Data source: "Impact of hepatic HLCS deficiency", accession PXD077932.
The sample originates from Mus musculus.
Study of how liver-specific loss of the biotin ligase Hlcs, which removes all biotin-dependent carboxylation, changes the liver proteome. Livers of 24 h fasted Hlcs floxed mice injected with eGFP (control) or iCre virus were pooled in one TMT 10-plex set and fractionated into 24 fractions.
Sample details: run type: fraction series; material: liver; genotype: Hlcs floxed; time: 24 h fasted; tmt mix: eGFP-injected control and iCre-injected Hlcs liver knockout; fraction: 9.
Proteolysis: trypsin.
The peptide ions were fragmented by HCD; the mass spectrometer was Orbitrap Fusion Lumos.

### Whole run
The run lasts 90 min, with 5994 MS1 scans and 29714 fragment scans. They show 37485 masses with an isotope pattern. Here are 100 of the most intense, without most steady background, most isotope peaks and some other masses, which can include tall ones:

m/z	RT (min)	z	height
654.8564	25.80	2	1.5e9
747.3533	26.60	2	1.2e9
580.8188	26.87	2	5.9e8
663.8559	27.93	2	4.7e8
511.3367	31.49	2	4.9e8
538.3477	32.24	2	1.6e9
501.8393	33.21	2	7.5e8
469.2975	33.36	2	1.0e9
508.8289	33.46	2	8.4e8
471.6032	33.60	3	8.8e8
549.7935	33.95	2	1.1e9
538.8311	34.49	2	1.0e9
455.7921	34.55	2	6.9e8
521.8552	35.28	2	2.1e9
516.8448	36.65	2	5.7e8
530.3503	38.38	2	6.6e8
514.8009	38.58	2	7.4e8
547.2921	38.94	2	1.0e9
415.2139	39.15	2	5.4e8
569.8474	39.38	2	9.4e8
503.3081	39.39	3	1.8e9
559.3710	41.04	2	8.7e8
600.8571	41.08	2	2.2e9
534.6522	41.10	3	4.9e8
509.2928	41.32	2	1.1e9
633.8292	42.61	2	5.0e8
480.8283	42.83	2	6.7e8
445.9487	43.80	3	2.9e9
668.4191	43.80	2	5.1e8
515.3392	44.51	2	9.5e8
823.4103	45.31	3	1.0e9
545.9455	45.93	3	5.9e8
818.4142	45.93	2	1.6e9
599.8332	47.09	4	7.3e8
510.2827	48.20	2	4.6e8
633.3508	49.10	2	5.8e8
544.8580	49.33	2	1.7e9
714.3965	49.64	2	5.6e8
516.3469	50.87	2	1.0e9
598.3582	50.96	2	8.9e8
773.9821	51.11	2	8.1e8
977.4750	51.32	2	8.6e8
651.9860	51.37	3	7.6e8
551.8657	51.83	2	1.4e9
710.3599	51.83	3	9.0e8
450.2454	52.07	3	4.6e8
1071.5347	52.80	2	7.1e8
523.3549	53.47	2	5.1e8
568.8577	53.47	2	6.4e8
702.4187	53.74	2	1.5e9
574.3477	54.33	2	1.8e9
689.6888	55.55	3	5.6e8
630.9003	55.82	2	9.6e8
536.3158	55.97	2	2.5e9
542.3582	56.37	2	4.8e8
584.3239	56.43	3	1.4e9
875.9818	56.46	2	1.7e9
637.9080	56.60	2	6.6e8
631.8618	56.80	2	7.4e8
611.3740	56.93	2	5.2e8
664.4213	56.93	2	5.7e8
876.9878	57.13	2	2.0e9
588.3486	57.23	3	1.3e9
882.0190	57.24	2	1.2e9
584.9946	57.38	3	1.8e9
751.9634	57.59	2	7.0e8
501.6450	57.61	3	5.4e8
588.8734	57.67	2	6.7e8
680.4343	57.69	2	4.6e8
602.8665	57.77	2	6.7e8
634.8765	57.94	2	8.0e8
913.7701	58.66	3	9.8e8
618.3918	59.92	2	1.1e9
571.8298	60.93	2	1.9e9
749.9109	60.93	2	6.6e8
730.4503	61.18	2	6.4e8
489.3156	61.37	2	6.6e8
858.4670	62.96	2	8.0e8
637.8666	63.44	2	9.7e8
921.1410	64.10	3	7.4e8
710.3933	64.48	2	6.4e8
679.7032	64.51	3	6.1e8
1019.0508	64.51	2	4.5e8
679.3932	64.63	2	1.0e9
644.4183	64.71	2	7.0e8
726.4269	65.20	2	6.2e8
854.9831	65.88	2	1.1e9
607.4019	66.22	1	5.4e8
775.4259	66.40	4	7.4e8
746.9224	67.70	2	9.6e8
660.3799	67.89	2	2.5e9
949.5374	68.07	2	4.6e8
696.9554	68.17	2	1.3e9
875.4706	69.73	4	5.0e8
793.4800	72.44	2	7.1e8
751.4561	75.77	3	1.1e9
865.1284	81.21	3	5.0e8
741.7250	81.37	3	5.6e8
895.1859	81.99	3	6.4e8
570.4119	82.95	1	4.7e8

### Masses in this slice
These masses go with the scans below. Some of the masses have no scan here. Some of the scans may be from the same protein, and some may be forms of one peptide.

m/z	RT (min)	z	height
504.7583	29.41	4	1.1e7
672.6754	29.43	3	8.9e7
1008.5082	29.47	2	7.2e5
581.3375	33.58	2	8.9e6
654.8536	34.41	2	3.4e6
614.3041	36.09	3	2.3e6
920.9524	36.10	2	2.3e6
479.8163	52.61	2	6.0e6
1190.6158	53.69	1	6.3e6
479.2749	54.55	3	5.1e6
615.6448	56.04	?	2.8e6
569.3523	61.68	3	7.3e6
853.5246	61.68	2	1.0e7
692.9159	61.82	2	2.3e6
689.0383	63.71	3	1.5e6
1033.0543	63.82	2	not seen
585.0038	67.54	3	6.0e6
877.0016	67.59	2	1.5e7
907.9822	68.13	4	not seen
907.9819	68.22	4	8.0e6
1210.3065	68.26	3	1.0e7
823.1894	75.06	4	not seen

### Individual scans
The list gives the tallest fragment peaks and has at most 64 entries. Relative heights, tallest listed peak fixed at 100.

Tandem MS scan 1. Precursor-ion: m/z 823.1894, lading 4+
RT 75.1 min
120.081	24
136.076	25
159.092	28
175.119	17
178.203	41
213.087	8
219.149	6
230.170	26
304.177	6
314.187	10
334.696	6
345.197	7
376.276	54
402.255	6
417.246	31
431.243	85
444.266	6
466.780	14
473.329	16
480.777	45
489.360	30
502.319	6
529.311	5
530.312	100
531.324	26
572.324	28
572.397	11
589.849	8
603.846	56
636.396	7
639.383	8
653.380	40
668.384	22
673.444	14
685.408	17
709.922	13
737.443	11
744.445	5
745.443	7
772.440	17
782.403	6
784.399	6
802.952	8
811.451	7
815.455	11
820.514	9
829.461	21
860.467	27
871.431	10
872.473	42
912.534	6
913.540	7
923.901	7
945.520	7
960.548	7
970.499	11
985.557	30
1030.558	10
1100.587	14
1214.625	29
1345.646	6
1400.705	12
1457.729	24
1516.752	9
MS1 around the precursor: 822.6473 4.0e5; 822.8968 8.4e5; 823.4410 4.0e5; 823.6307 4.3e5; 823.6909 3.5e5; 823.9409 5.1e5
Likeliest peptide: [TMT6plex]-ATQPPHVVFVLADDLGWNDLGFHGSVIR
Certainty: confident, 99%
Ion assignments: 530.312 is b3; 431.243 is b6++; 603.846 is b9++; 480.777 is b7++; 872.473 is y8; 653.380 is b10++; 985.557 is y9; 1214.625 is y11; 159.092 is immonium W; 860.467 is b14++; 531.324 is y5; 230.170 is cleaved tag; 1457.729 is y13; 120.081 is immonium F; 668.384 is y6; 175.119 is y1; 1100.587 is y10; 709.922 is b11++; 1400.705 is y12; 815.455 is y7; 802.952 is b13++; 945.520 is b16++; 745.443 is b12++; 960.548 is b7; 334.696 is y6++; 502.319 is a3; 402.255 is b2

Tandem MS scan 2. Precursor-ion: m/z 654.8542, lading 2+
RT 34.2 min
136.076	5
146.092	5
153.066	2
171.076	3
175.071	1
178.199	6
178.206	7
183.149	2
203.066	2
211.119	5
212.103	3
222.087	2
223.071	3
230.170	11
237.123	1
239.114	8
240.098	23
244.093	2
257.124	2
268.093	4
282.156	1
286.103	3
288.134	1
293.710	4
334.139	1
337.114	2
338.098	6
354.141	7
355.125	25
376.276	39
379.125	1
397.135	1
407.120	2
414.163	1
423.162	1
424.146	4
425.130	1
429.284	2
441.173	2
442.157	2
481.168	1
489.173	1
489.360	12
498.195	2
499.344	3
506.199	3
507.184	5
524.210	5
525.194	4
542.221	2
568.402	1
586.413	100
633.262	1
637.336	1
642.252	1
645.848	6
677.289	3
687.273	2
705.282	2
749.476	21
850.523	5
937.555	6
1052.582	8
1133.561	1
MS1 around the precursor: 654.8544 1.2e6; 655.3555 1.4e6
Likeliest peptide: QQDSTYPIK[TMT6plex]
Certainty: confident, 99%
Ion assignments: 586.413 is y3; 376.276 is y1; 355.125 is b3-NH3; 240.098 is b2-NH3; 749.476 is y4; 489.360 is y2; 230.170 is cleaved tag; 239.114 is b2-H2O; 1052.582 is y7; 354.141 is b3-H2O; 937.555 is y6; 645.848 is precursor-H2O++; 850.523 is y5; 136.076 is immonium Y; 257.124 is b2; 542.221 is b5-H2O; 441.173 is b4-H2O; 705.282 is b6-H2O; 442.157 is b4-NH3; 244.093 is internal-QD; 203.066 is internal-DS; 175.071 is internal-DS-CO; 568.402 is y3-H2O

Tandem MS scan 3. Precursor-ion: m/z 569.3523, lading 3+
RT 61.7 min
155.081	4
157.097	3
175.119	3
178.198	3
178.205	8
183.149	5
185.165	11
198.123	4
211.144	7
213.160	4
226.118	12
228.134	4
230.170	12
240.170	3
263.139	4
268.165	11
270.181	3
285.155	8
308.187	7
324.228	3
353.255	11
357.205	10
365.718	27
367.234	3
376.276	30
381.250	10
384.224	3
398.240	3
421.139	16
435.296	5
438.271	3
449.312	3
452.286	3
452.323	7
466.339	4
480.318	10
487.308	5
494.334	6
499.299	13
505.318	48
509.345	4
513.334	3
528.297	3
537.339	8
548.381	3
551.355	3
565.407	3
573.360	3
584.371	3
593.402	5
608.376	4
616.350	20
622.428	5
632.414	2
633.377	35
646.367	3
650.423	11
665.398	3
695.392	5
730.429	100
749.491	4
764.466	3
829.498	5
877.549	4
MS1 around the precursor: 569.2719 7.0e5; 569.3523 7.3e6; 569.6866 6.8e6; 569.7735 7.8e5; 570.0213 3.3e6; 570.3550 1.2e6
Likeliest peptide: VLGPLIGVQVPQEK[TMT6plex]
Certainty: confident, 99%
Ion assignments: 730.429 is y4; 505.318 is y2; 633.377 is y3; 376.276 is y1; 365.718 is y4++; 616.350 is y3-NH3; 226.118 is internal-PQ; 230.170 is cleaved tag; 268.165 is internal-LGP; 185.165 is a2; 650.423 is b7; 381.250 is internal-LGPL; 357.205 is y4-NH3++; 480.318 is b5; 285.155 is internal-GVQ; 308.187 is y3-H2O++; 452.323 is a5; 211.144 is internal-PL; 183.149 is internal-PL-CO; 593.402 is b6; 487.308 is y2-H2O; 622.428 is a7; 829.498 is y5; 155.081 is internal-GP; 228.134 is internal-VQ; 198.123 is internal-PQ-CO; 749.491 is b8; 877.549 is b9; 213.160 is b2; 608.376 is internal-PLIGVQ; 367.234 is b4; 565.407 is a6; 324.228 is internal-PLI; 384.224 is internal-GVQV; 157.097 is internal-GV; 398.240 is internal-IGVQ; 270.181 is b3; 632.414 is b7-H2O

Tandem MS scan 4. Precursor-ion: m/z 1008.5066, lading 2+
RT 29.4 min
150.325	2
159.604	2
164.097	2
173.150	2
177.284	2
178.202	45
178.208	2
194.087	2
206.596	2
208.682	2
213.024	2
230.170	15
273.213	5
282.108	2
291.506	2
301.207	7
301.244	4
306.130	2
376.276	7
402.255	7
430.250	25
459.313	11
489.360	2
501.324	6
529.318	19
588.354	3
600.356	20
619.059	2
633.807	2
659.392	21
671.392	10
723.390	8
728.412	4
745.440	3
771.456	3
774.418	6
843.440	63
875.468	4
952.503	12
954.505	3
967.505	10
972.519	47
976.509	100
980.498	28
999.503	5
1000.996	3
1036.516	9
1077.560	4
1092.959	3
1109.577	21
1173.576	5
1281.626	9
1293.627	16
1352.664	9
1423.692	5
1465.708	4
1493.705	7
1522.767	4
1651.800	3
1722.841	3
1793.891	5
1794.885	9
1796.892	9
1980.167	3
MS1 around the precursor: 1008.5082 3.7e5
Likeliest peptide: [TMT6plex]-AEVAAGDHPTDAEM[Oxidation]K[TMT6plex]
Certainty: confident, 99%
Ion assignments: 976.509 is precursor-CH4SO++; 843.440 is b7; 972.519 is y7-CH4SO; 980.498 is b8; 430.250 is b2; 1109.577 is y8-CH4SO; 659.392 is y4-CH4SO; 600.356 is b4; 529.318 is b3; 1293.627 is b11; 230.170 is cleaved tag; 952.503 is a8; 459.313 is y2-CH4SO; 671.392 is b5; 1352.664 is y11-CH4SO; 1036.516 is y7; 1281.626 is y10-CH4SO; 723.390 is y4; 301.207 is b1; 402.255 is a2; 1493.705 is b13; 376.276 is y1; 774.418 is y5-CH4SO; 501.324 is a3; 273.213 is a1; 999.503 is precursor-H2O++; 1423.692 is y12-CH4SO; 1173.576 is y8; 875.468 is y6-CH4SO; 728.412 is b6; 1465.708 is a13; 1522.767 is y13-CH4SO; 1077.560 is b9; 588.354 is y3-CH4SO

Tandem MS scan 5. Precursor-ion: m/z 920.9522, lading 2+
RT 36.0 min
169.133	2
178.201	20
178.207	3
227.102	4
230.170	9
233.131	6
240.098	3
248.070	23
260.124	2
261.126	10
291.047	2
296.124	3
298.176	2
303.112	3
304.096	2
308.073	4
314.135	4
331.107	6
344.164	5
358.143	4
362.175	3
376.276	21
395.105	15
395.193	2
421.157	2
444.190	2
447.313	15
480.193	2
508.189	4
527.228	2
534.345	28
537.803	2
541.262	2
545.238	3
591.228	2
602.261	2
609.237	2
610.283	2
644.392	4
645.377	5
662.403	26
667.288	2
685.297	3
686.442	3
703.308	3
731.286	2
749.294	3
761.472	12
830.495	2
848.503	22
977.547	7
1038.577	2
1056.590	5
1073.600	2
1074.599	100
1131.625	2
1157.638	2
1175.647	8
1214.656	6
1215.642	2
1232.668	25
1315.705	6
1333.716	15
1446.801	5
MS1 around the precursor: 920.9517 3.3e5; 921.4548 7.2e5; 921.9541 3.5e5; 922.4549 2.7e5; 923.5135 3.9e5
Likeliest peptide: SC[Carbamidomethyl]M[Oxidation]LTGTPESVQSAK[TMT6plex]
Certainty: confident, 99%
Ion assignments: 1074.599 is y8; 534.345 is y3; 662.403 is y4; 1232.668 is y10; 248.070 is b2; 848.503 is y6; 376.276 is y1; 447.313 is y2; 395.105 is b3; 1333.716 is y11; 761.472 is y5; 261.126 is internal-M[Oxidation]L; 230.170 is cleaved tag; 1175.647 is y9; 977.547 is y7; 233.131 is internal-M[Oxidation]L-CO; 1214.656 is y10-H2O; 331.107 is b3-CH4SO; 1315.705 is y11-H2O; 645.377 is y4-NH3; 1056.590 is y8-H2O; 344.164 is internal-M[Oxidation]LT-H2O; 1446.801 is y12; 508.189 is b4; 644.392 is y4-H2O; 308.073 is internal-C[Carbamidomethyl]M[Oxidation]; 314.135 is internal-PES; 227.102 is internal-PE; 296.124 is internal-PES-H2O; 362.175 is internal-M[Oxidation]LT; 545.238 is b5-CH4SO; 749.294 is b7-H2O; 703.308 is b7-CH4SO; 591.228 is b5-H2O; 1215.642 is y10-NH3; 480.193 is a4; 541.262 is internal-PESVQ; 609.237 is b5; 421.157 is internal-C[Carbamidomethyl]M[Oxidation]L; 537.803 is y8++; 444.190 is b4-CH4SO; 602.261 is b6-CH4SO; 830.495 is y6-H2O; 260.124 is internal-TGT; 1157.638 is y9-H2O

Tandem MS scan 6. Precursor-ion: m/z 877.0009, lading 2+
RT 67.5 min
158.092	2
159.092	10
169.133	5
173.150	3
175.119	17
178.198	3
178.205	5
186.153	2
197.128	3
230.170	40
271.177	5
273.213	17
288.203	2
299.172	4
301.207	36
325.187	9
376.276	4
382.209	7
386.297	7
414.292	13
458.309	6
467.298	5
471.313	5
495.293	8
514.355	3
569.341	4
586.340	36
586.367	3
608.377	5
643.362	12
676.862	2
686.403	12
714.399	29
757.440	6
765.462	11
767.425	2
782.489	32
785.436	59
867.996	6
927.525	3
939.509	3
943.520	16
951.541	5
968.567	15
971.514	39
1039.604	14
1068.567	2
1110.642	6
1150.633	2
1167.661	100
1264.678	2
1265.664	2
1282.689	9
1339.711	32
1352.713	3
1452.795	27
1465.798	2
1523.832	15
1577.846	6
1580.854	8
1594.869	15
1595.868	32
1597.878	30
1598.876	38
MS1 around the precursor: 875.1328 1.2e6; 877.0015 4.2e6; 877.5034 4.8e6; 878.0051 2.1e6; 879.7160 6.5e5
Likeliest peptide: [TMT6plex]-ALGDGAAWPVQGLIR
Certainty: confident, 99%
Ion assignments: 1167.661 is y11; 785.436 is b7; 230.170 is cleaved tag; 971.514 is b8; 586.340 is b4; 301.207 is b1; 1339.711 is y13; 782.489 is y7; 714.399 is b6; 1452.795 is y14; 273.213 is a1; 175.119 is y1; 943.520 is a8; 968.567 is y8; 1039.604 is y9; 414.292 is b2; 643.362 is b5; 686.403 is a6; 765.462 is y7-NH3; 159.092 is immonium W; 325.187 is internal-PVQ; 1282.689 is y12; 495.293 is internal-PVQGL; 382.209 is internal-PVQG; 386.297 is a2; 1110.642 is y10; 458.309 is y4; 757.440 is a7; 867.996 is precursor-H2O++; 951.541 is y8-NH3; 471.313 is b3; 169.133 is internal-PV-CO; 608.377 is internal-PVQGLI; 271.177 is y2-NH3; 299.172 is internal-QGL; 569.341 is y5-NH3; 197.128 is internal-PV; 586.367 is y5; 1352.713 is b12; 1465.798 is b13; 158.092 is y1-NH3; 1265.664 is y12-NH3; 288.203 is y2; 1068.567 is b9; 1264.678 is y12-H2O; 1150.633 is y11-NH3; 767.425 is b7-H2O

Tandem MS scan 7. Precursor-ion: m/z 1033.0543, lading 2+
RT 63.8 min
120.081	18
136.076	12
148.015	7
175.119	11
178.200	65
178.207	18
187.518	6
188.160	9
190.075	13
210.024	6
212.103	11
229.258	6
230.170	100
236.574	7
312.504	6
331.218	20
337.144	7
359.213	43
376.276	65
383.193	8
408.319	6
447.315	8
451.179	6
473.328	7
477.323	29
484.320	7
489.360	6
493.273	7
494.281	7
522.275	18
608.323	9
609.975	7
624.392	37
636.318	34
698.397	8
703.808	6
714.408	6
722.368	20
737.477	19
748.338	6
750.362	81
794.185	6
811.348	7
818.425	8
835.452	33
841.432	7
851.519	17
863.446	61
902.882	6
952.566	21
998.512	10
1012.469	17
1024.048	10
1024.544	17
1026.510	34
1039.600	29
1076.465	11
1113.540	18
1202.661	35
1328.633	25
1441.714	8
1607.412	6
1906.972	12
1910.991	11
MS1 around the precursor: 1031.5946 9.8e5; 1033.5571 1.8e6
Likeliest peptide: [TMT6plex]-EYNNIYSTNIFTK[TMT6plex]
Certainty: confident, 99%
Ion assignments: 230.170 is cleaved tag; 750.362 is b4; 376.276 is y1; 863.446 is b5; 359.213 is b1; 624.392 is y3; 1202.661 is y8; 636.318 is b3; 1026.510 is b6; 835.452 is a5; 1039.600 is y7; 477.323 is y2; 1328.633 is b9; 952.566 is y6; 722.368 is a4; 331.218 is a1; 737.477 is y4; 1113.540 is b7; 120.081 is immonium F; 522.275 is b2; 1024.544 is precursor-NH3++; 851.519 is y5; 136.076 is immonium Y; 998.512 is a6; 1024.048 is precursor-H2O++; 608.323 is a3; 1441.714 is b10; 494.281 is a2

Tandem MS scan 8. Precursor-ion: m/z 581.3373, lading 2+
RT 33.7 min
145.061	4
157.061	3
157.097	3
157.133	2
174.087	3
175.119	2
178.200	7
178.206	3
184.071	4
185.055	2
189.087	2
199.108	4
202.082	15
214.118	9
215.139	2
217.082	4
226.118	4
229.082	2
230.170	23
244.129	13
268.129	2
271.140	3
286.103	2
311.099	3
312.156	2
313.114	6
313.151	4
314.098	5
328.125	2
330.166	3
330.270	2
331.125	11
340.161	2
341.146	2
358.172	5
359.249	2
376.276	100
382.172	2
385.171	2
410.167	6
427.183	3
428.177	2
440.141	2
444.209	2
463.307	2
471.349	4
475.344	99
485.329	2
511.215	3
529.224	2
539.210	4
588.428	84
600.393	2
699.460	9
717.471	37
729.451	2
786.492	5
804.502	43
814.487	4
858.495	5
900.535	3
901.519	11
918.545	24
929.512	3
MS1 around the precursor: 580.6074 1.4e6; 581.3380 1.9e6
Likeliest peptide: SGVNSELVK[TMT6plex]
Certainty: confident, 99%
Ion assignments: 376.276 is y1; 475.344 is y2; 588.428 is y3; 804.502 is y5; 717.471 is y4; 918.545 is y6; 230.170 is cleaved tag; 202.082 is internal-NS; 244.129 is b3; 331.125 is internal-NSE; 901.519 is y6-NH3; 214.118 is internal-VN; 699.460 is y4-H2O; 313.114 is internal-NSE-H2O; 786.492 is y5-H2O; 358.172 is b4; 145.061 is b2; 217.082 is internal-SE; 184.071 is internal-NS-H2O; 226.118 is b3-H2O; 330.166 is internal-SEL; 174.087 is internal-NS-CO; 157.097 is internal-GV; 271.140 is internal-GVN; 900.535 is y6-H2O; 359.249 is y1-NH3; 341.146 is b4-NH3; 312.156 is internal-SEL-H2O; 189.087 is internal-SE-CO; 444.209 is internal-NSEL; 340.161 is b4-H2O; 428.177 is b5-NH3

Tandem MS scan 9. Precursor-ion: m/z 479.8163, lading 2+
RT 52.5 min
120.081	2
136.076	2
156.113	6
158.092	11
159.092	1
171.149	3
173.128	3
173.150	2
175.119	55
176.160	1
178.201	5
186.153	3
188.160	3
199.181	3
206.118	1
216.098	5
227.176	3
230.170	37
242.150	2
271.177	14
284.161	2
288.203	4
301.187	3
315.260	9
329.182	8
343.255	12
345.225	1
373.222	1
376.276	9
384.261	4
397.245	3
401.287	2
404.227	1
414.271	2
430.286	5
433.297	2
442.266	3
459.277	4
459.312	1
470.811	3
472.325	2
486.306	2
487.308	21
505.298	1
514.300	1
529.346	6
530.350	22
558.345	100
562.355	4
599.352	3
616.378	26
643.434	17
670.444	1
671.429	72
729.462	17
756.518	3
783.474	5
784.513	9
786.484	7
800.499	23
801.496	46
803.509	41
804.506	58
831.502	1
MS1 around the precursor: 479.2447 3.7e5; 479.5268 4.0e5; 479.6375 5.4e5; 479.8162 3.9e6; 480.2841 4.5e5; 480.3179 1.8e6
Likeliest peptide: [TMT6plex]-LSGALLR
Certainty: confident, 99%
Ion assignments: 558.345 is b4; 671.429 is b5; 175.119 is y1; 230.170 is cleaved tag; 616.378 is y6; 530.350 is a4; 487.308 is b3; 643.434 is a5; 271.177 is y2-NH3; 343.255 is b1; 158.092 is y1-NH3; 784.513 is b6; 315.260 is a1; 329.182 is internal-SGAL; 529.346 is y5; 216.098 is internal-SGA; 430.286 is b2; 384.261 is y3-NH3; 288.203 is y2; 470.811 is precursor-H2O++; 756.518 is a6; 199.181 is internal-LL-CO; 599.352 is y6-NH3; 227.176 is internal-LL; 472.325 is y4; 242.150 is internal-GAL; 401.287 is y3; 459.312 is a3

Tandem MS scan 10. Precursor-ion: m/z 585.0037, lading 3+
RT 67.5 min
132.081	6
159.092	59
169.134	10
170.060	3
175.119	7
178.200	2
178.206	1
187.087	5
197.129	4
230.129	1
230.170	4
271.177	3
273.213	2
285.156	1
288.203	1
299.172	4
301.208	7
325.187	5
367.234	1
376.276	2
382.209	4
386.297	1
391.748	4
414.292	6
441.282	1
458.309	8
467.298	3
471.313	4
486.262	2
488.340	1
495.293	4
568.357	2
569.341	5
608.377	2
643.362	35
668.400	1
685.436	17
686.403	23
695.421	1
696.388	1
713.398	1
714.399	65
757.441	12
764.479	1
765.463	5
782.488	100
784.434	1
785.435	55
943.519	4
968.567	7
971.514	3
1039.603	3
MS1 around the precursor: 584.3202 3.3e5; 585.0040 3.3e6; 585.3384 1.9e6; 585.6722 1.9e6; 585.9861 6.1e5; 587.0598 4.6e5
The same neutral mass as scan 6, at another charge and at about the same time. Shared peaks include scan 6's b7, b8, y1, y2, y4, y7, y8 and y9.
Likeliest peptide: [TMT6plex]-ALGDGAAWPVQGLIR
Certainty: confident, 99%
Ion assignments: 782.488 is y7; 714.399 is b6; 159.092 is immonium W; 785.435 is b7; 643.362 is b5; 686.403 is a6; 685.436 is y6; 757.441 is a7; 169.134 is internal-PV-CO; 458.309 is y4; 301.208 is b1; 968.567 is y8; 175.119 is y1; 414.292 is b2; 765.463 is y7-NH3; 325.187 is internal-PVQ; 569.341 is y5-NH3; 230.170 is cleaved tag; 943.519 is a8; 391.748 is y7++; 197.129 is internal-PV; 382.209 is internal-PVQG; 471.313 is b3; 495.293 is internal-PVQGL; 299.172 is internal-QGL; 971.514 is b8; 271.177 is y2-NH3; 1039.603 is y9; 273.213 is a1; 608.377 is internal-PVQGLI; 288.203 is y2; 386.297 is a2; 696.388 is b6-H2O; 441.282 is y4-NH3; 285.156 is internal-VQG

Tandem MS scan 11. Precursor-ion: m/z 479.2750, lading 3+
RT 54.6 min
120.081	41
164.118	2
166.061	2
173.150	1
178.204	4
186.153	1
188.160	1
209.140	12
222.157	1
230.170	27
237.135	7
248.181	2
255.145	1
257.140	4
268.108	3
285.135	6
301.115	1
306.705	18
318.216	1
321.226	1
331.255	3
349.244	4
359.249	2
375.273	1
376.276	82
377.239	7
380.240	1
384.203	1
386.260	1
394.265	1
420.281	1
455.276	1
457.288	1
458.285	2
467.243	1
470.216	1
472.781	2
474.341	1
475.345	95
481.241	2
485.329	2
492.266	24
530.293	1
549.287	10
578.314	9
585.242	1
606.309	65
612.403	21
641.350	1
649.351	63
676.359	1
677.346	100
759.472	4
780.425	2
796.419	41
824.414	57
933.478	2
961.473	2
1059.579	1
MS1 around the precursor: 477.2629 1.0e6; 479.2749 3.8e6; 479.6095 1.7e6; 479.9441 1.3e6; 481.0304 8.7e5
Likeliest peptide: [TMT6plex]-FDGGAFHVK[TMT6plex]
Certainty: confident, 99%
Ion assignments: 677.346 is b5; 475.345 is y2; 376.276 is y1; 606.309 is b4; 649.351 is a5; 824.414 is b6; 796.419 is a6; 120.081 is immonium F; 230.170 is cleaved tag; 492.266 is b2; 612.403 is y3; 306.705 is y3++; 209.140 is internal-HV-CO; 549.287 is b3; 578.314 is a4; 377.239 is b1; 237.135 is internal-HV; 285.135 is internal-FH; 349.244 is a1; 759.472 is y4; 257.140 is internal-FH-CO; 481.241 is b7++; 961.473 is b7; 359.249 is y1-NH3; 933.478 is a7; 472.781 is y7++; 380.240 is y4++; 1059.579 is y8; 530.293 is y8++; 384.203 is internal-FHV; 301.115 is internal-DGGA

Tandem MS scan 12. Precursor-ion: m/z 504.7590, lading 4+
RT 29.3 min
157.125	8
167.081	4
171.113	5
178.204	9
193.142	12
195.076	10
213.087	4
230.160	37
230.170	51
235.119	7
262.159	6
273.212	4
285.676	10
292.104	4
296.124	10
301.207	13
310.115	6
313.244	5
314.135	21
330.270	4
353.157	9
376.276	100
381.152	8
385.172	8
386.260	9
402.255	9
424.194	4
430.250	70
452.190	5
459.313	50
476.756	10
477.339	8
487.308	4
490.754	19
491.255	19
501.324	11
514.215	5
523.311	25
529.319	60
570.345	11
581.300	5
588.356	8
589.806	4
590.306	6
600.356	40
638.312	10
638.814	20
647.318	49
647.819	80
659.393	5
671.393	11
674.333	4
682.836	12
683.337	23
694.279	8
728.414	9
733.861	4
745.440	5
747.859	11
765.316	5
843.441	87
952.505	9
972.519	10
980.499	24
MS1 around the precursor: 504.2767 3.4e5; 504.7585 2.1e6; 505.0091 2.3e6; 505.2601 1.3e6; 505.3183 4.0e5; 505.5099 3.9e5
Same neutral mass as scan 4, at another charge and at about the same time. Shared peaks include that scan's b2, b3, b4, b5, b6, b7, b8 and y1.
Likeliest peptide: [TMT6plex]-AEVAAGDHPTDAEM[Oxidation]K[TMT6plex]
Certainty: confident, 99%
Ion assignments: 376.276 is y1; 843.441 is b7; 430.250 is b2; 529.319 is b3; 230.170 is cleaved tag; 459.313 is y2-CH4SO; 647.318 is b11++; 600.356 is b4; 230.160 is y2-CH4SO++; 523.311 is y2; 980.499 is b8; 314.135 is internal-PTD; 491.255 is b8++ iso1; 490.754 is b8++; 301.207 is b1; 682.836 is b12++; 671.393 is b5; 501.324 is a3; 972.519 is y7-CH4SO; 296.124 is internal-PTD-H2O; 638.312 is b11-H2O++; 402.255 is a2; 728.414 is b6; 952.505 is a8; 385.172 is internal-PTDA; 381.152 is internal-AGDH; 588.356 is y3-CH4SO; 235.119 is internal-HP; 310.115 is internal-GDH; 590.306 is b10++ iso1; 262.159 is y2++; 659.393 is y4-CH4SO; 171.113 is internal-VA; 514.215 is internal-PTDAE; 273.212 is a1; 589.806 is b10++

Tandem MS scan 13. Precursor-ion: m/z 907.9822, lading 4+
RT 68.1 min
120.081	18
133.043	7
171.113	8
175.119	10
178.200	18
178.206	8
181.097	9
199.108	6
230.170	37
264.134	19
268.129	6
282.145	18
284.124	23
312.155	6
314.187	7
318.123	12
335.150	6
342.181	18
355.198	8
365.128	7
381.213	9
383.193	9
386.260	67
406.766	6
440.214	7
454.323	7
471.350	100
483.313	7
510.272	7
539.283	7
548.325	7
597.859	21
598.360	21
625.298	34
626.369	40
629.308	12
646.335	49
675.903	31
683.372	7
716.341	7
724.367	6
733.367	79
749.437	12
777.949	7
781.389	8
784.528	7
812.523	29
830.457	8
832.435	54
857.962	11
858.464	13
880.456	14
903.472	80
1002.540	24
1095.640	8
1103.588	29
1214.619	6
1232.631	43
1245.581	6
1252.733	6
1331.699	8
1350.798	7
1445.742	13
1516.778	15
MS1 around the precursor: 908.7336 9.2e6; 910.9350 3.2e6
Likeliest peptide: LK[TMT6plex]PPFPADVGVFGC[Carbamidomethyl]PTTVANVETVAVSPTIC[Carbamidomethyl]R
Certainty: confident, 99%
Ion assignments: 471.350 is b2; 903.472 is y8; 733.367 is y6; 832.435 is y7; 646.335 is y5; 1232.631 is y11; 626.369 is b10++; 230.170 is cleaved tag; 625.298 is internal-PPFPAD; 675.903 is b11++; 1103.588 is y10; 812.523 is b5; 1002.540 is y9; 284.124 is internal-PAD; 598.360 is b9++ iso1; 597.859 is b9++; 342.181 is internal-PPF; 120.081 is immonium F; 1516.778 is y14; 1445.742 is y13; 858.464 is b14++ iso1; 318.123 is y2-NH3; 629.308 is y5-NH3; 749.437 is b12++; 857.962 is b14++; 175.119 is y1; 181.097 is internal-PT-H2O; 383.193 is internal-PADV; 355.198 is internal-AVSP; 1331.699 is y12; 171.113 is internal-VA; 1095.640 is b8; 1350.798 is b11; 365.128 is internal-FGC[Carbamidomethyl]; 548.325 is b8++; 539.283 is internal-PADVGV; 784.528 is a5; 440.214 is internal-PADVG; 133.043 is immonium C(cam); 510.272 is internal-PPFPA; 716.341 is y6-NH3; 777.949 is b13++; 454.323 is b2-NH3; 199.108 is internal-PT; 1214.619 is y11-H2O; 335.150 is y2; 406.766 is b5++

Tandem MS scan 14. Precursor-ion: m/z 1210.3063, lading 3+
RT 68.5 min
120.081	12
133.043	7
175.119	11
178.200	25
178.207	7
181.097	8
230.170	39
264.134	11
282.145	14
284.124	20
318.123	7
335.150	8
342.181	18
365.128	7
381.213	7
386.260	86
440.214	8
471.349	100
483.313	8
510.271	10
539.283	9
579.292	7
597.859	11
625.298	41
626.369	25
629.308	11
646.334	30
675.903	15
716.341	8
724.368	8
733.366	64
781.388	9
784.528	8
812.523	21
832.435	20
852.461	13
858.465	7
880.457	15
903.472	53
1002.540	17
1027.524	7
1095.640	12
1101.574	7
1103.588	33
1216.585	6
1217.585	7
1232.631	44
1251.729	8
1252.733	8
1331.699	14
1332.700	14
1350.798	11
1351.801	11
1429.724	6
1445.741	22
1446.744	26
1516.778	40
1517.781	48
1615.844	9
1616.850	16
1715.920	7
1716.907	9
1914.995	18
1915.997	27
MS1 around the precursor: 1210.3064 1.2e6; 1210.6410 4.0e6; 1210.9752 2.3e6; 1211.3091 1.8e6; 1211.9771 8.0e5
Same neutral mass as scan 13, at another charge and at about the same time. The peaks in common include scan 13's y7, y8, y9, y10, y11, y12, y13 and y14.
Likeliest peptide: LK[TMT6plex]PPFPADVGVFGC[Carbamidomethyl]PTTVANVETVAVSPTIC[Carbamidomethyl]R
Certainty: confident, 99%
Ion assignments: 471.349 is b2; 733.366 is y6; 903.472 is y8; 1517.781 is y14 iso1; 1232.631 is y11; 625.298 is internal-PPFPAD; 1516.778 is y14; 230.170 is cleaved tag; 1103.588 is y10; 646.334 is y5; 1915.997 is y18 iso1; 1446.744 is y13 iso1; 626.369 is b10++; 1445.741 is y13; 812.523 is b5; 284.124 is internal-PAD; 832.435 is y7; 1914.995 is y18; 342.181 is internal-PPF; 1002.540 is y9; 1616.850 is y15 iso1; 675.903 is b11++; 1332.700 is y12 iso1; 1331.699 is y12; 120.081 is immonium F; 1095.640 is b8; 629.308 is y5-NH3; 1351.801 is b11 iso1; 175.119 is y1; 597.859 is b9++; 1350.798 is b11; 510.271 is internal-PPFPA; 539.283 is internal-PADVGV; 1615.844 is y15; 1716.907 is y16; 1252.733 is b10 iso1; 440.214 is internal-PADVG; 784.528 is a5; 716.341 is y6-NH3; 335.150 is y2; 1251.729 is b10; 133.043 is immonium C(cam); 365.128 is internal-FGC[Carbamidomethyl]; 318.123 is y2-NH3

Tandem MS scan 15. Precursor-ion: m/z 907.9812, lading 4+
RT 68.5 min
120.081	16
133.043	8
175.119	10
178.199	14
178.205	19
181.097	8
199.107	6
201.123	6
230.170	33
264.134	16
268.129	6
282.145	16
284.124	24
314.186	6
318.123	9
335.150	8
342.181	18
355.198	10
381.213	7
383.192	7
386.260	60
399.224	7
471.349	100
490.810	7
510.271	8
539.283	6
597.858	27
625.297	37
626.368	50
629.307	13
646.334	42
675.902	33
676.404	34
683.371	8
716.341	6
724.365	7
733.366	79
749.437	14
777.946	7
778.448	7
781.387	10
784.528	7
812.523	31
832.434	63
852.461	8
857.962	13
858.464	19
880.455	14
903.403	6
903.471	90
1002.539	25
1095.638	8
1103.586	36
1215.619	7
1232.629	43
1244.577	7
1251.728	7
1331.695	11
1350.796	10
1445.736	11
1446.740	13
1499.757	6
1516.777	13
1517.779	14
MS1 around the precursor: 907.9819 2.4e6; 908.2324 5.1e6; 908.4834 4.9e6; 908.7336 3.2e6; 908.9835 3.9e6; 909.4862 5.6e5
Same neutral mass as scan 14, in a different charge state and at about the same time. Shared peaks include that scan's y7, y8, y9, y10, y11, y12, y13 and y14.
Likeliest peptide: LK[TMT6plex]PPFPADVGVFGC[Carbamidomethyl]PTTVANVETVAVSPTIC[Carbamidomethyl]R
Certainty: confident, 99%
Ion assignments: 471.349 is b2; 903.471 is y8; 733.366 is y6; 832.434 is y7; 626.368 is b10++; 1232.629 is y11; 646.334 is y5; 625.297 is internal-PPFPAD; 1103.586 is y10; 676.404 is b11++ iso1; 675.902 is b11++; 230.170 is cleaved tag; 812.523 is b5; 597.858 is b9++; 1002.539 is y9; 284.124 is internal-PAD; 858.464 is b14++ iso1; 342.181 is internal-PPF; 120.081 is immonium F; 749.437 is b12++; 1517.779 is y14 iso1; 857.962 is b14++; 1446.740 is y13 iso1; 1516.777 is y14; 629.307 is y5-NH3; 1445.736 is y13; 1331.695 is y12; 1350.796 is b11; 175.119 is y1; 355.198 is internal-AVSP; 318.123 is y2-NH3; 1095.638 is b8; 335.150 is y2; 181.097 is internal-PT-H2O; 133.043 is immonium C(cam); 510.271 is internal-PPFPA; 383.192 is internal-PADV; 778.448 is b13++ iso1; 399.224 is internal-PTTV; 490.810 is b7++; 777.946 is b13++; 1251.728 is b10; 784.528 is a5; 539.283 is internal-PADVGV; 716.341 is y6-NH3; 1499.757 is y14-NH3; 201.123 is internal-TV; 199.107 is internal-PT

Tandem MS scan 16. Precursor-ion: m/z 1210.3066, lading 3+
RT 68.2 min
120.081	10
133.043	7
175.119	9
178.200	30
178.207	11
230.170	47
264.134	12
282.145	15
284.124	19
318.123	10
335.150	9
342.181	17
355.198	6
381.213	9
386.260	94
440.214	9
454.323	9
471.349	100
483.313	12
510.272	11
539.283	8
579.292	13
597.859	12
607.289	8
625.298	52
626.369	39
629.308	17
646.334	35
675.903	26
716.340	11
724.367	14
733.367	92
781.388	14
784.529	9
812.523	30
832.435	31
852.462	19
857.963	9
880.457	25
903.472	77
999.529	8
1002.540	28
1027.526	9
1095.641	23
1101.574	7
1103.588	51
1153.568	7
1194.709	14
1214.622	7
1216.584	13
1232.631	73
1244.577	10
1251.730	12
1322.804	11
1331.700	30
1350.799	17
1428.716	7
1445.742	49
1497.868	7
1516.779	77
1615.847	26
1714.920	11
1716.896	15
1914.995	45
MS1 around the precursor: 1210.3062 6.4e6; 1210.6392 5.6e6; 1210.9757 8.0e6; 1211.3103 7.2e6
Same precursor as scan 14 and at about the same time. Shared peaks include that scan's y10, y11, y12, y13, y14, y15, y16 and y18.
Likeliest peptide: LK[TMT6plex]PPFPADVGVFGC[Carbamidomethyl]PTTVANVETVAVSPTIC[Carbamidomethyl]R
Certainty: confident, 99%
Ion assignments: 471.349 is b2; 733.367 is y6; 1516.779 is y14; 903.472 is y8; 1232.631 is y11; 625.298 is internal-PPFPAD; 1103.588 is y10; 1445.742 is y13; 230.170 is cleaved tag; 1914.995 is y18; 626.369 is b10++; 646.334 is y5; 832.435 is y7; 812.523 is b5; 1331.700 is y12; 1002.540 is y9; 1615.847 is y15; 675.903 is b11++; 1095.641 is b8; 284.124 is internal-PAD; 629.308 is y5-NH3; 1350.799 is b11; 342.181 is internal-PPF; 1716.896 is y16; 1194.709 is b9; 1251.730 is b10; 597.859 is b9++; 716.340 is y6-NH3; 510.272 is internal-PPFPA; 1322.804 is a11; 1714.920 is b14; 318.123 is y2-NH3; 120.081 is immonium F; 440.214 is internal-PADVG; 335.150 is y2; 454.323 is b2-NH3; 784.529 is a5; 857.963 is b14++; 175.119 is y1; 539.283 is internal-PADVGV; 1214.622 is y11-H2O; 133.043 is immonium C(cam); 1497.868 is b12; 1428.716 is y13-NH3; 355.198 is internal-AVSP

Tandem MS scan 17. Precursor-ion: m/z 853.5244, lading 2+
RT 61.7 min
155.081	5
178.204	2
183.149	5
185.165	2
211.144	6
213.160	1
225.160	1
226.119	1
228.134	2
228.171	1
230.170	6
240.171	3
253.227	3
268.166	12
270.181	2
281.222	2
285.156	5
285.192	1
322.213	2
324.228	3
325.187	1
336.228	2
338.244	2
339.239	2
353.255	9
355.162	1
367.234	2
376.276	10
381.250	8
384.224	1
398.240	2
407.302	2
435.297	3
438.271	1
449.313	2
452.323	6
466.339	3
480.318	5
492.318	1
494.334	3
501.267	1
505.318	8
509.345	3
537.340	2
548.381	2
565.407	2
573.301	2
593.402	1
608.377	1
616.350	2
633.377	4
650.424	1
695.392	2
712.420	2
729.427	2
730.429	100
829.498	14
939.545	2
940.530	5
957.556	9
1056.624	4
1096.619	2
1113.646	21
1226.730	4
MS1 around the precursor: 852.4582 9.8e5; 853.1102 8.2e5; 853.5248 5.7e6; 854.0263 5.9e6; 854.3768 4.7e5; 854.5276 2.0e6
The same neutral mass as scan 3, in a different charge state and at about the same time. Shared peaks include scan 3's b5, b6, b7, y1, y2, y3, y4 and y5.
Likeliest peptide: VLGPLIGVQVPQEK[TMT6plex]
Certainty: confident, 99%
Ion assignments: 730.429 is y4; 1113.646 is y8; 829.498 is y5; 268.166 is internal-LGP; 376.276 is y1; 957.556 is y6; 505.318 is y2; 381.250 is internal-LGPL; 230.170 is cleaved tag; 211.144 is internal-PL; 452.323 is a5; 940.530 is y6-NH3; 183.149 is internal-PL-CO; 480.318 is b5; 155.081 is internal-GP; 285.156 is internal-GVQ; 1226.730 is y9; 1056.624 is y7; 633.377 is y3; 324.228 is internal-PLI; 367.234 is b4; 270.181 is b3; 339.239 is a4; 712.420 is y4-H2O; 939.545 is y6-H2O; 185.165 is a2; 1096.619 is y8-NH3; 398.240 is internal-IGVQ; 565.407 is a6; 228.134 is internal-VQ; 616.350 is y3-NH3; 355.162 is internal-PQE; 384.224 is internal-GVQV; 608.377 is internal-PLIGVQ; 226.119 is internal-PQ; 213.160 is b2; 593.402 is b6; 325.187 is internal-QVP; 650.424 is b7

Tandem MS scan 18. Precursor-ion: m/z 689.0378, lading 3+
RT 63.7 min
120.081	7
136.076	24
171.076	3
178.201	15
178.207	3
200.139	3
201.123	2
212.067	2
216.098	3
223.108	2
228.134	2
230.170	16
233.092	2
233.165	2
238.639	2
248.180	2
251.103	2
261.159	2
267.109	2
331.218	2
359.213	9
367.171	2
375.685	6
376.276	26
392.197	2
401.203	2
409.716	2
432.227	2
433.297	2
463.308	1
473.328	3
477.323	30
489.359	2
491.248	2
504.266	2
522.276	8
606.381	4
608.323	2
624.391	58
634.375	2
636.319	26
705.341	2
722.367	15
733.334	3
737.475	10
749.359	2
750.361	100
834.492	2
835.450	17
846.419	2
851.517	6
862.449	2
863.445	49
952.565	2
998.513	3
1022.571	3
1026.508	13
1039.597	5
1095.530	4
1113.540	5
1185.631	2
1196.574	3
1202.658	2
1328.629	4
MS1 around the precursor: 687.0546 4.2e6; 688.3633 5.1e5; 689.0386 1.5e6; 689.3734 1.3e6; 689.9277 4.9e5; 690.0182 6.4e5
Same neutral mass as scan 7, in a different charge state and at about the same time. Shared peaks include scan 7's y1, y2, y3, y4, y5, y6, y7 and y8.
Likeliest peptide: [TMT6plex]-EYNNIYSTNIFTK[TMT6plex]
Certainty: confident, 99%
Ion assignments: 750.361 is b4; 624.391 is y3; 863.445 is b5; 477.323 is y2; 376.276 is y1; 636.319 is b3; 136.076 is immonium Y; 835.450 is a5; 230.170 is cleaved tag; 722.367 is a4; 1026.508 is b6; 737.475 is y4; 359.213 is b1; 522.276 is b2; 120.081 is immonium F; 851.517 is y5; 1113.540 is b7; 1039.597 is y7; 1095.530 is b7-H2O; 1328.629 is b9; 606.381 is y3-H2O; 200.139 is internal-NI-CO; 216.098 is internal-TN; 1022.571 is y7-NH3; 998.513 is a6; 733.334 is b4-NH3; 1196.574 is b8-H2O; 1202.658 is y8; 1185.631 is y8-NH3; 834.492 is y5-NH3; 608.323 is a3; 952.565 is y6; 251.103 is internal-YS; 846.419 is b5-NH3; 504.266 is b2-H2O; 331.218 is a1; 228.134 is internal-NI; 233.165 is internal-IF-CO; 223.108 is internal-YS-CO; 261.159 is internal-IF; 233.092 is internal-YS-H2O

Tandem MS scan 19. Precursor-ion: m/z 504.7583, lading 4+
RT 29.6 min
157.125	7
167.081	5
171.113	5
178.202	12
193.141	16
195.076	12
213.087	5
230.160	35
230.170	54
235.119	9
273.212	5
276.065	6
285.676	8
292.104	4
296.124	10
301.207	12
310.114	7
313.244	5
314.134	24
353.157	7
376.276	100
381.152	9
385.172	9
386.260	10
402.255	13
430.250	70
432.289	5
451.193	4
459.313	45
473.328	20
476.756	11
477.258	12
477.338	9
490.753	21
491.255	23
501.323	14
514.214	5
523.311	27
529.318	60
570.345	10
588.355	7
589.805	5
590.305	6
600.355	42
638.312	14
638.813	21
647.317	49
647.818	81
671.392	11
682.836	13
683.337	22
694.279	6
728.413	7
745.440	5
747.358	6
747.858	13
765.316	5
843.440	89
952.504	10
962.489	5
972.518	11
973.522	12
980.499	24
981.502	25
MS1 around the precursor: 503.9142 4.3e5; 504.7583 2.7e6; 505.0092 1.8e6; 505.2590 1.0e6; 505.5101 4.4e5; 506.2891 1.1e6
Same precursor as scan 12 and at about the same time. The peaks in common include scan 12's b7, b8, b8++, b10++, b11++, b12++, y1 and y2.
Likeliest peptide: [TMT6plex]-AEVAAGDHPTDAEM[Oxidation]K[TMT6plex]
Certainty: confident, 99%
Ion assignments: 376.276 is y1; 843.440 is b7; 430.250 is b2; 529.318 is b3; 230.170 is cleaved tag; 647.317 is b11++; 459.313 is y2-CH4SO; 600.355 is b4; 523.311 is y2; 981.502 is b8 iso1; 980.499 is b8; 314.134 is internal-PTD; 491.255 is b8++ iso1; 490.753 is b8++; 638.813 is b11-H2O++ iso1; 638.312 is b11-H2O++; 501.323 is a3; 402.255 is a2; 682.836 is b12++; 301.207 is b1; 973.522 is y7-CH4SO iso1; 671.392 is b5; 972.518 is y7-CH4SO; 952.504 is a8; 296.124 is internal-PTD-H2O; 235.119 is internal-HP; 381.152 is internal-AGDH; 385.172 is internal-PTDA; 728.413 is b6; 310.114 is internal-GDH; 588.355 is y3-CH4SO; 747.358 is b13++; 590.305 is b10++ iso1; 273.212 is a1; 962.489 is b8-H2O; 514.214 is internal-PTDAE; 589.805 is b10++; 171.113 is internal-VA; 451.193 is internal-DHPT

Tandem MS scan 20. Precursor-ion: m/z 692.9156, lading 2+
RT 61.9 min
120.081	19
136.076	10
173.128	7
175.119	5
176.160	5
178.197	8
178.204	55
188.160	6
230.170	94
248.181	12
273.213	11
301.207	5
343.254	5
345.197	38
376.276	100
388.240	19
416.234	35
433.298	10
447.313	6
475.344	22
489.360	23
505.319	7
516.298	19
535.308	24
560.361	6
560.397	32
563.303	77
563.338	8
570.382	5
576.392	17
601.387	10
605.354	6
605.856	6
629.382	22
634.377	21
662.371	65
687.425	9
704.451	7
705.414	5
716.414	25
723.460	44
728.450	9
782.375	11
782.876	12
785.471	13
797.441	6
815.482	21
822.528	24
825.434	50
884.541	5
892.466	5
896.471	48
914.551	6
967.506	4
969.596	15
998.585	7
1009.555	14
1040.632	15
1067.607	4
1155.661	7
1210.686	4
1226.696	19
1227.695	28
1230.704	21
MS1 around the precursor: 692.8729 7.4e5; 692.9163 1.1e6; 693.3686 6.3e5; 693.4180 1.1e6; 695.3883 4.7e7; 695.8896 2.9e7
Likeliest peptide: [TMT6plex]-DAFVYAIK[TMT6plex]
Certainty: confident, 99%
Ion assignments: 376.276 is y1; 230.170 is cleaved tag; 563.303 is b3; 662.371 is b4; 825.434 is b5; 896.471 is b6; 723.460 is y4; 345.197 is b1; 416.234 is b2; 560.397 is y3; 535.308 is a3; 822.528 is y5; 489.360 is y2; 634.377 is a4; 388.240 is a2; 120.081 is immonium F; 1040.632 is y7; 969.596 is y6; 1009.555 is b7; 136.076 is immonium Y; 797.441 is a5

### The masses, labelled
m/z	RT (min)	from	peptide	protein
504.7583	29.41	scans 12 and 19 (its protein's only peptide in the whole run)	[TMT6plex]-AEVAAGDHPTDAEM[Oxidation]K[TMT6plex]	Fkbp4 (rests on one peptide)
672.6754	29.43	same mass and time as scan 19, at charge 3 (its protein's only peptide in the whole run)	[TMT6plex]-AEVAAGDHPTDAEM[Oxidation]K[TMT6plex]	Fkbp4 (rests on one peptide)
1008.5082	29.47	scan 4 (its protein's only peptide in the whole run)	[TMT6plex]-AEVAAGDHPTDAEM[Oxidation]K[TMT6plex]	Fkbp4 (rests on one peptide)
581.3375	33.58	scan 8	SGVNSELVK[TMT6plex]	Dek
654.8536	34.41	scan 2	QQDSTYPIK[TMT6plex]	Stt3a
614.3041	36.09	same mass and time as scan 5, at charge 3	SC[Carbamidomethyl]M[Oxidation]LTGTPESVQSAK[TMT6plex]	Fubp1
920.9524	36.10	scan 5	SC[Carbamidomethyl]M[Oxidation]LTGTPESVQSAK[TMT6plex]	Fubp1
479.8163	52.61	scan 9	[TMT6plex]-LSGALLR	Prodh2
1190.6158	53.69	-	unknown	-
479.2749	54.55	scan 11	[TMT6plex]-FDGGAFHVK[TMT6plex]	Prodh2
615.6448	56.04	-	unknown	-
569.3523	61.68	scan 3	VLGPLIGVQVPQEK[TMT6plex]	Gstt2
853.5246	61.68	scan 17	VLGPLIGVQVPQEK[TMT6plex]	Gstt2
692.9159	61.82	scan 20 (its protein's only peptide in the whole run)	[TMT6plex]-DAFVYAIK[TMT6plex]	Tm9sf3 (rests on one peptide)
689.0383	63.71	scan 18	[TMT6plex]-EYNNIYSTNIFTK[TMT6plex]	Arsb
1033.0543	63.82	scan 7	[TMT6plex]-EYNNIYSTNIFTK[TMT6plex]	Arsb
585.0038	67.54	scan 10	[TMT6plex]-ALGDGAAWPVQGLIR	Ndufv1
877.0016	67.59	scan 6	[TMT6plex]-ALGDGAAWPVQGLIR	Ndufv1
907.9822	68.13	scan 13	LK[TMT6plex]PPFPADVGVFGC[Carbamidomethyl]PTTVANVETVAVSPTIC[Carbamidomethyl]R	Ndufv1
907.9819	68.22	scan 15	LK[TMT6plex]PPFPADVGVFGC[Carbamidomethyl]PTTVANVETVAVSPTIC[Carbamidomethyl]R	Ndufv1
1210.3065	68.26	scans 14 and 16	LK[TMT6plex]PPFPADVGVFGC[Carbamidomethyl]PTTVANVETVAVSPTIC[Carbamidomethyl]R	Ndufv1
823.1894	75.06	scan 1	[TMT6plex]-ATQPPHVVFVLADDLGWNDLGFHGSVIR	Arsb

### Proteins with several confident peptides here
- Scans 1, 7 and 18: 2 peptides of Arylsulfatase B (Arsb, P50429). These scans cover residues 42-69 and 206-218 of its 534 residues.
- Scans 6, 10, 13, 14, 15 and 16: 2 peptides of NADH dehydrogenase [ubiquinone] flavoprotein 1, mitochondrial (Ndufv1, Q91YT0). These scans cover residues 225-256 and 426-440 of its 464 residues.
- Scans 9 and 11: 2 peptides of Hydroxyproline dehydrogenase (Prodh2, Q8VCZ9). These scans cover residues 24-32 and 71-77 of its 456 residues.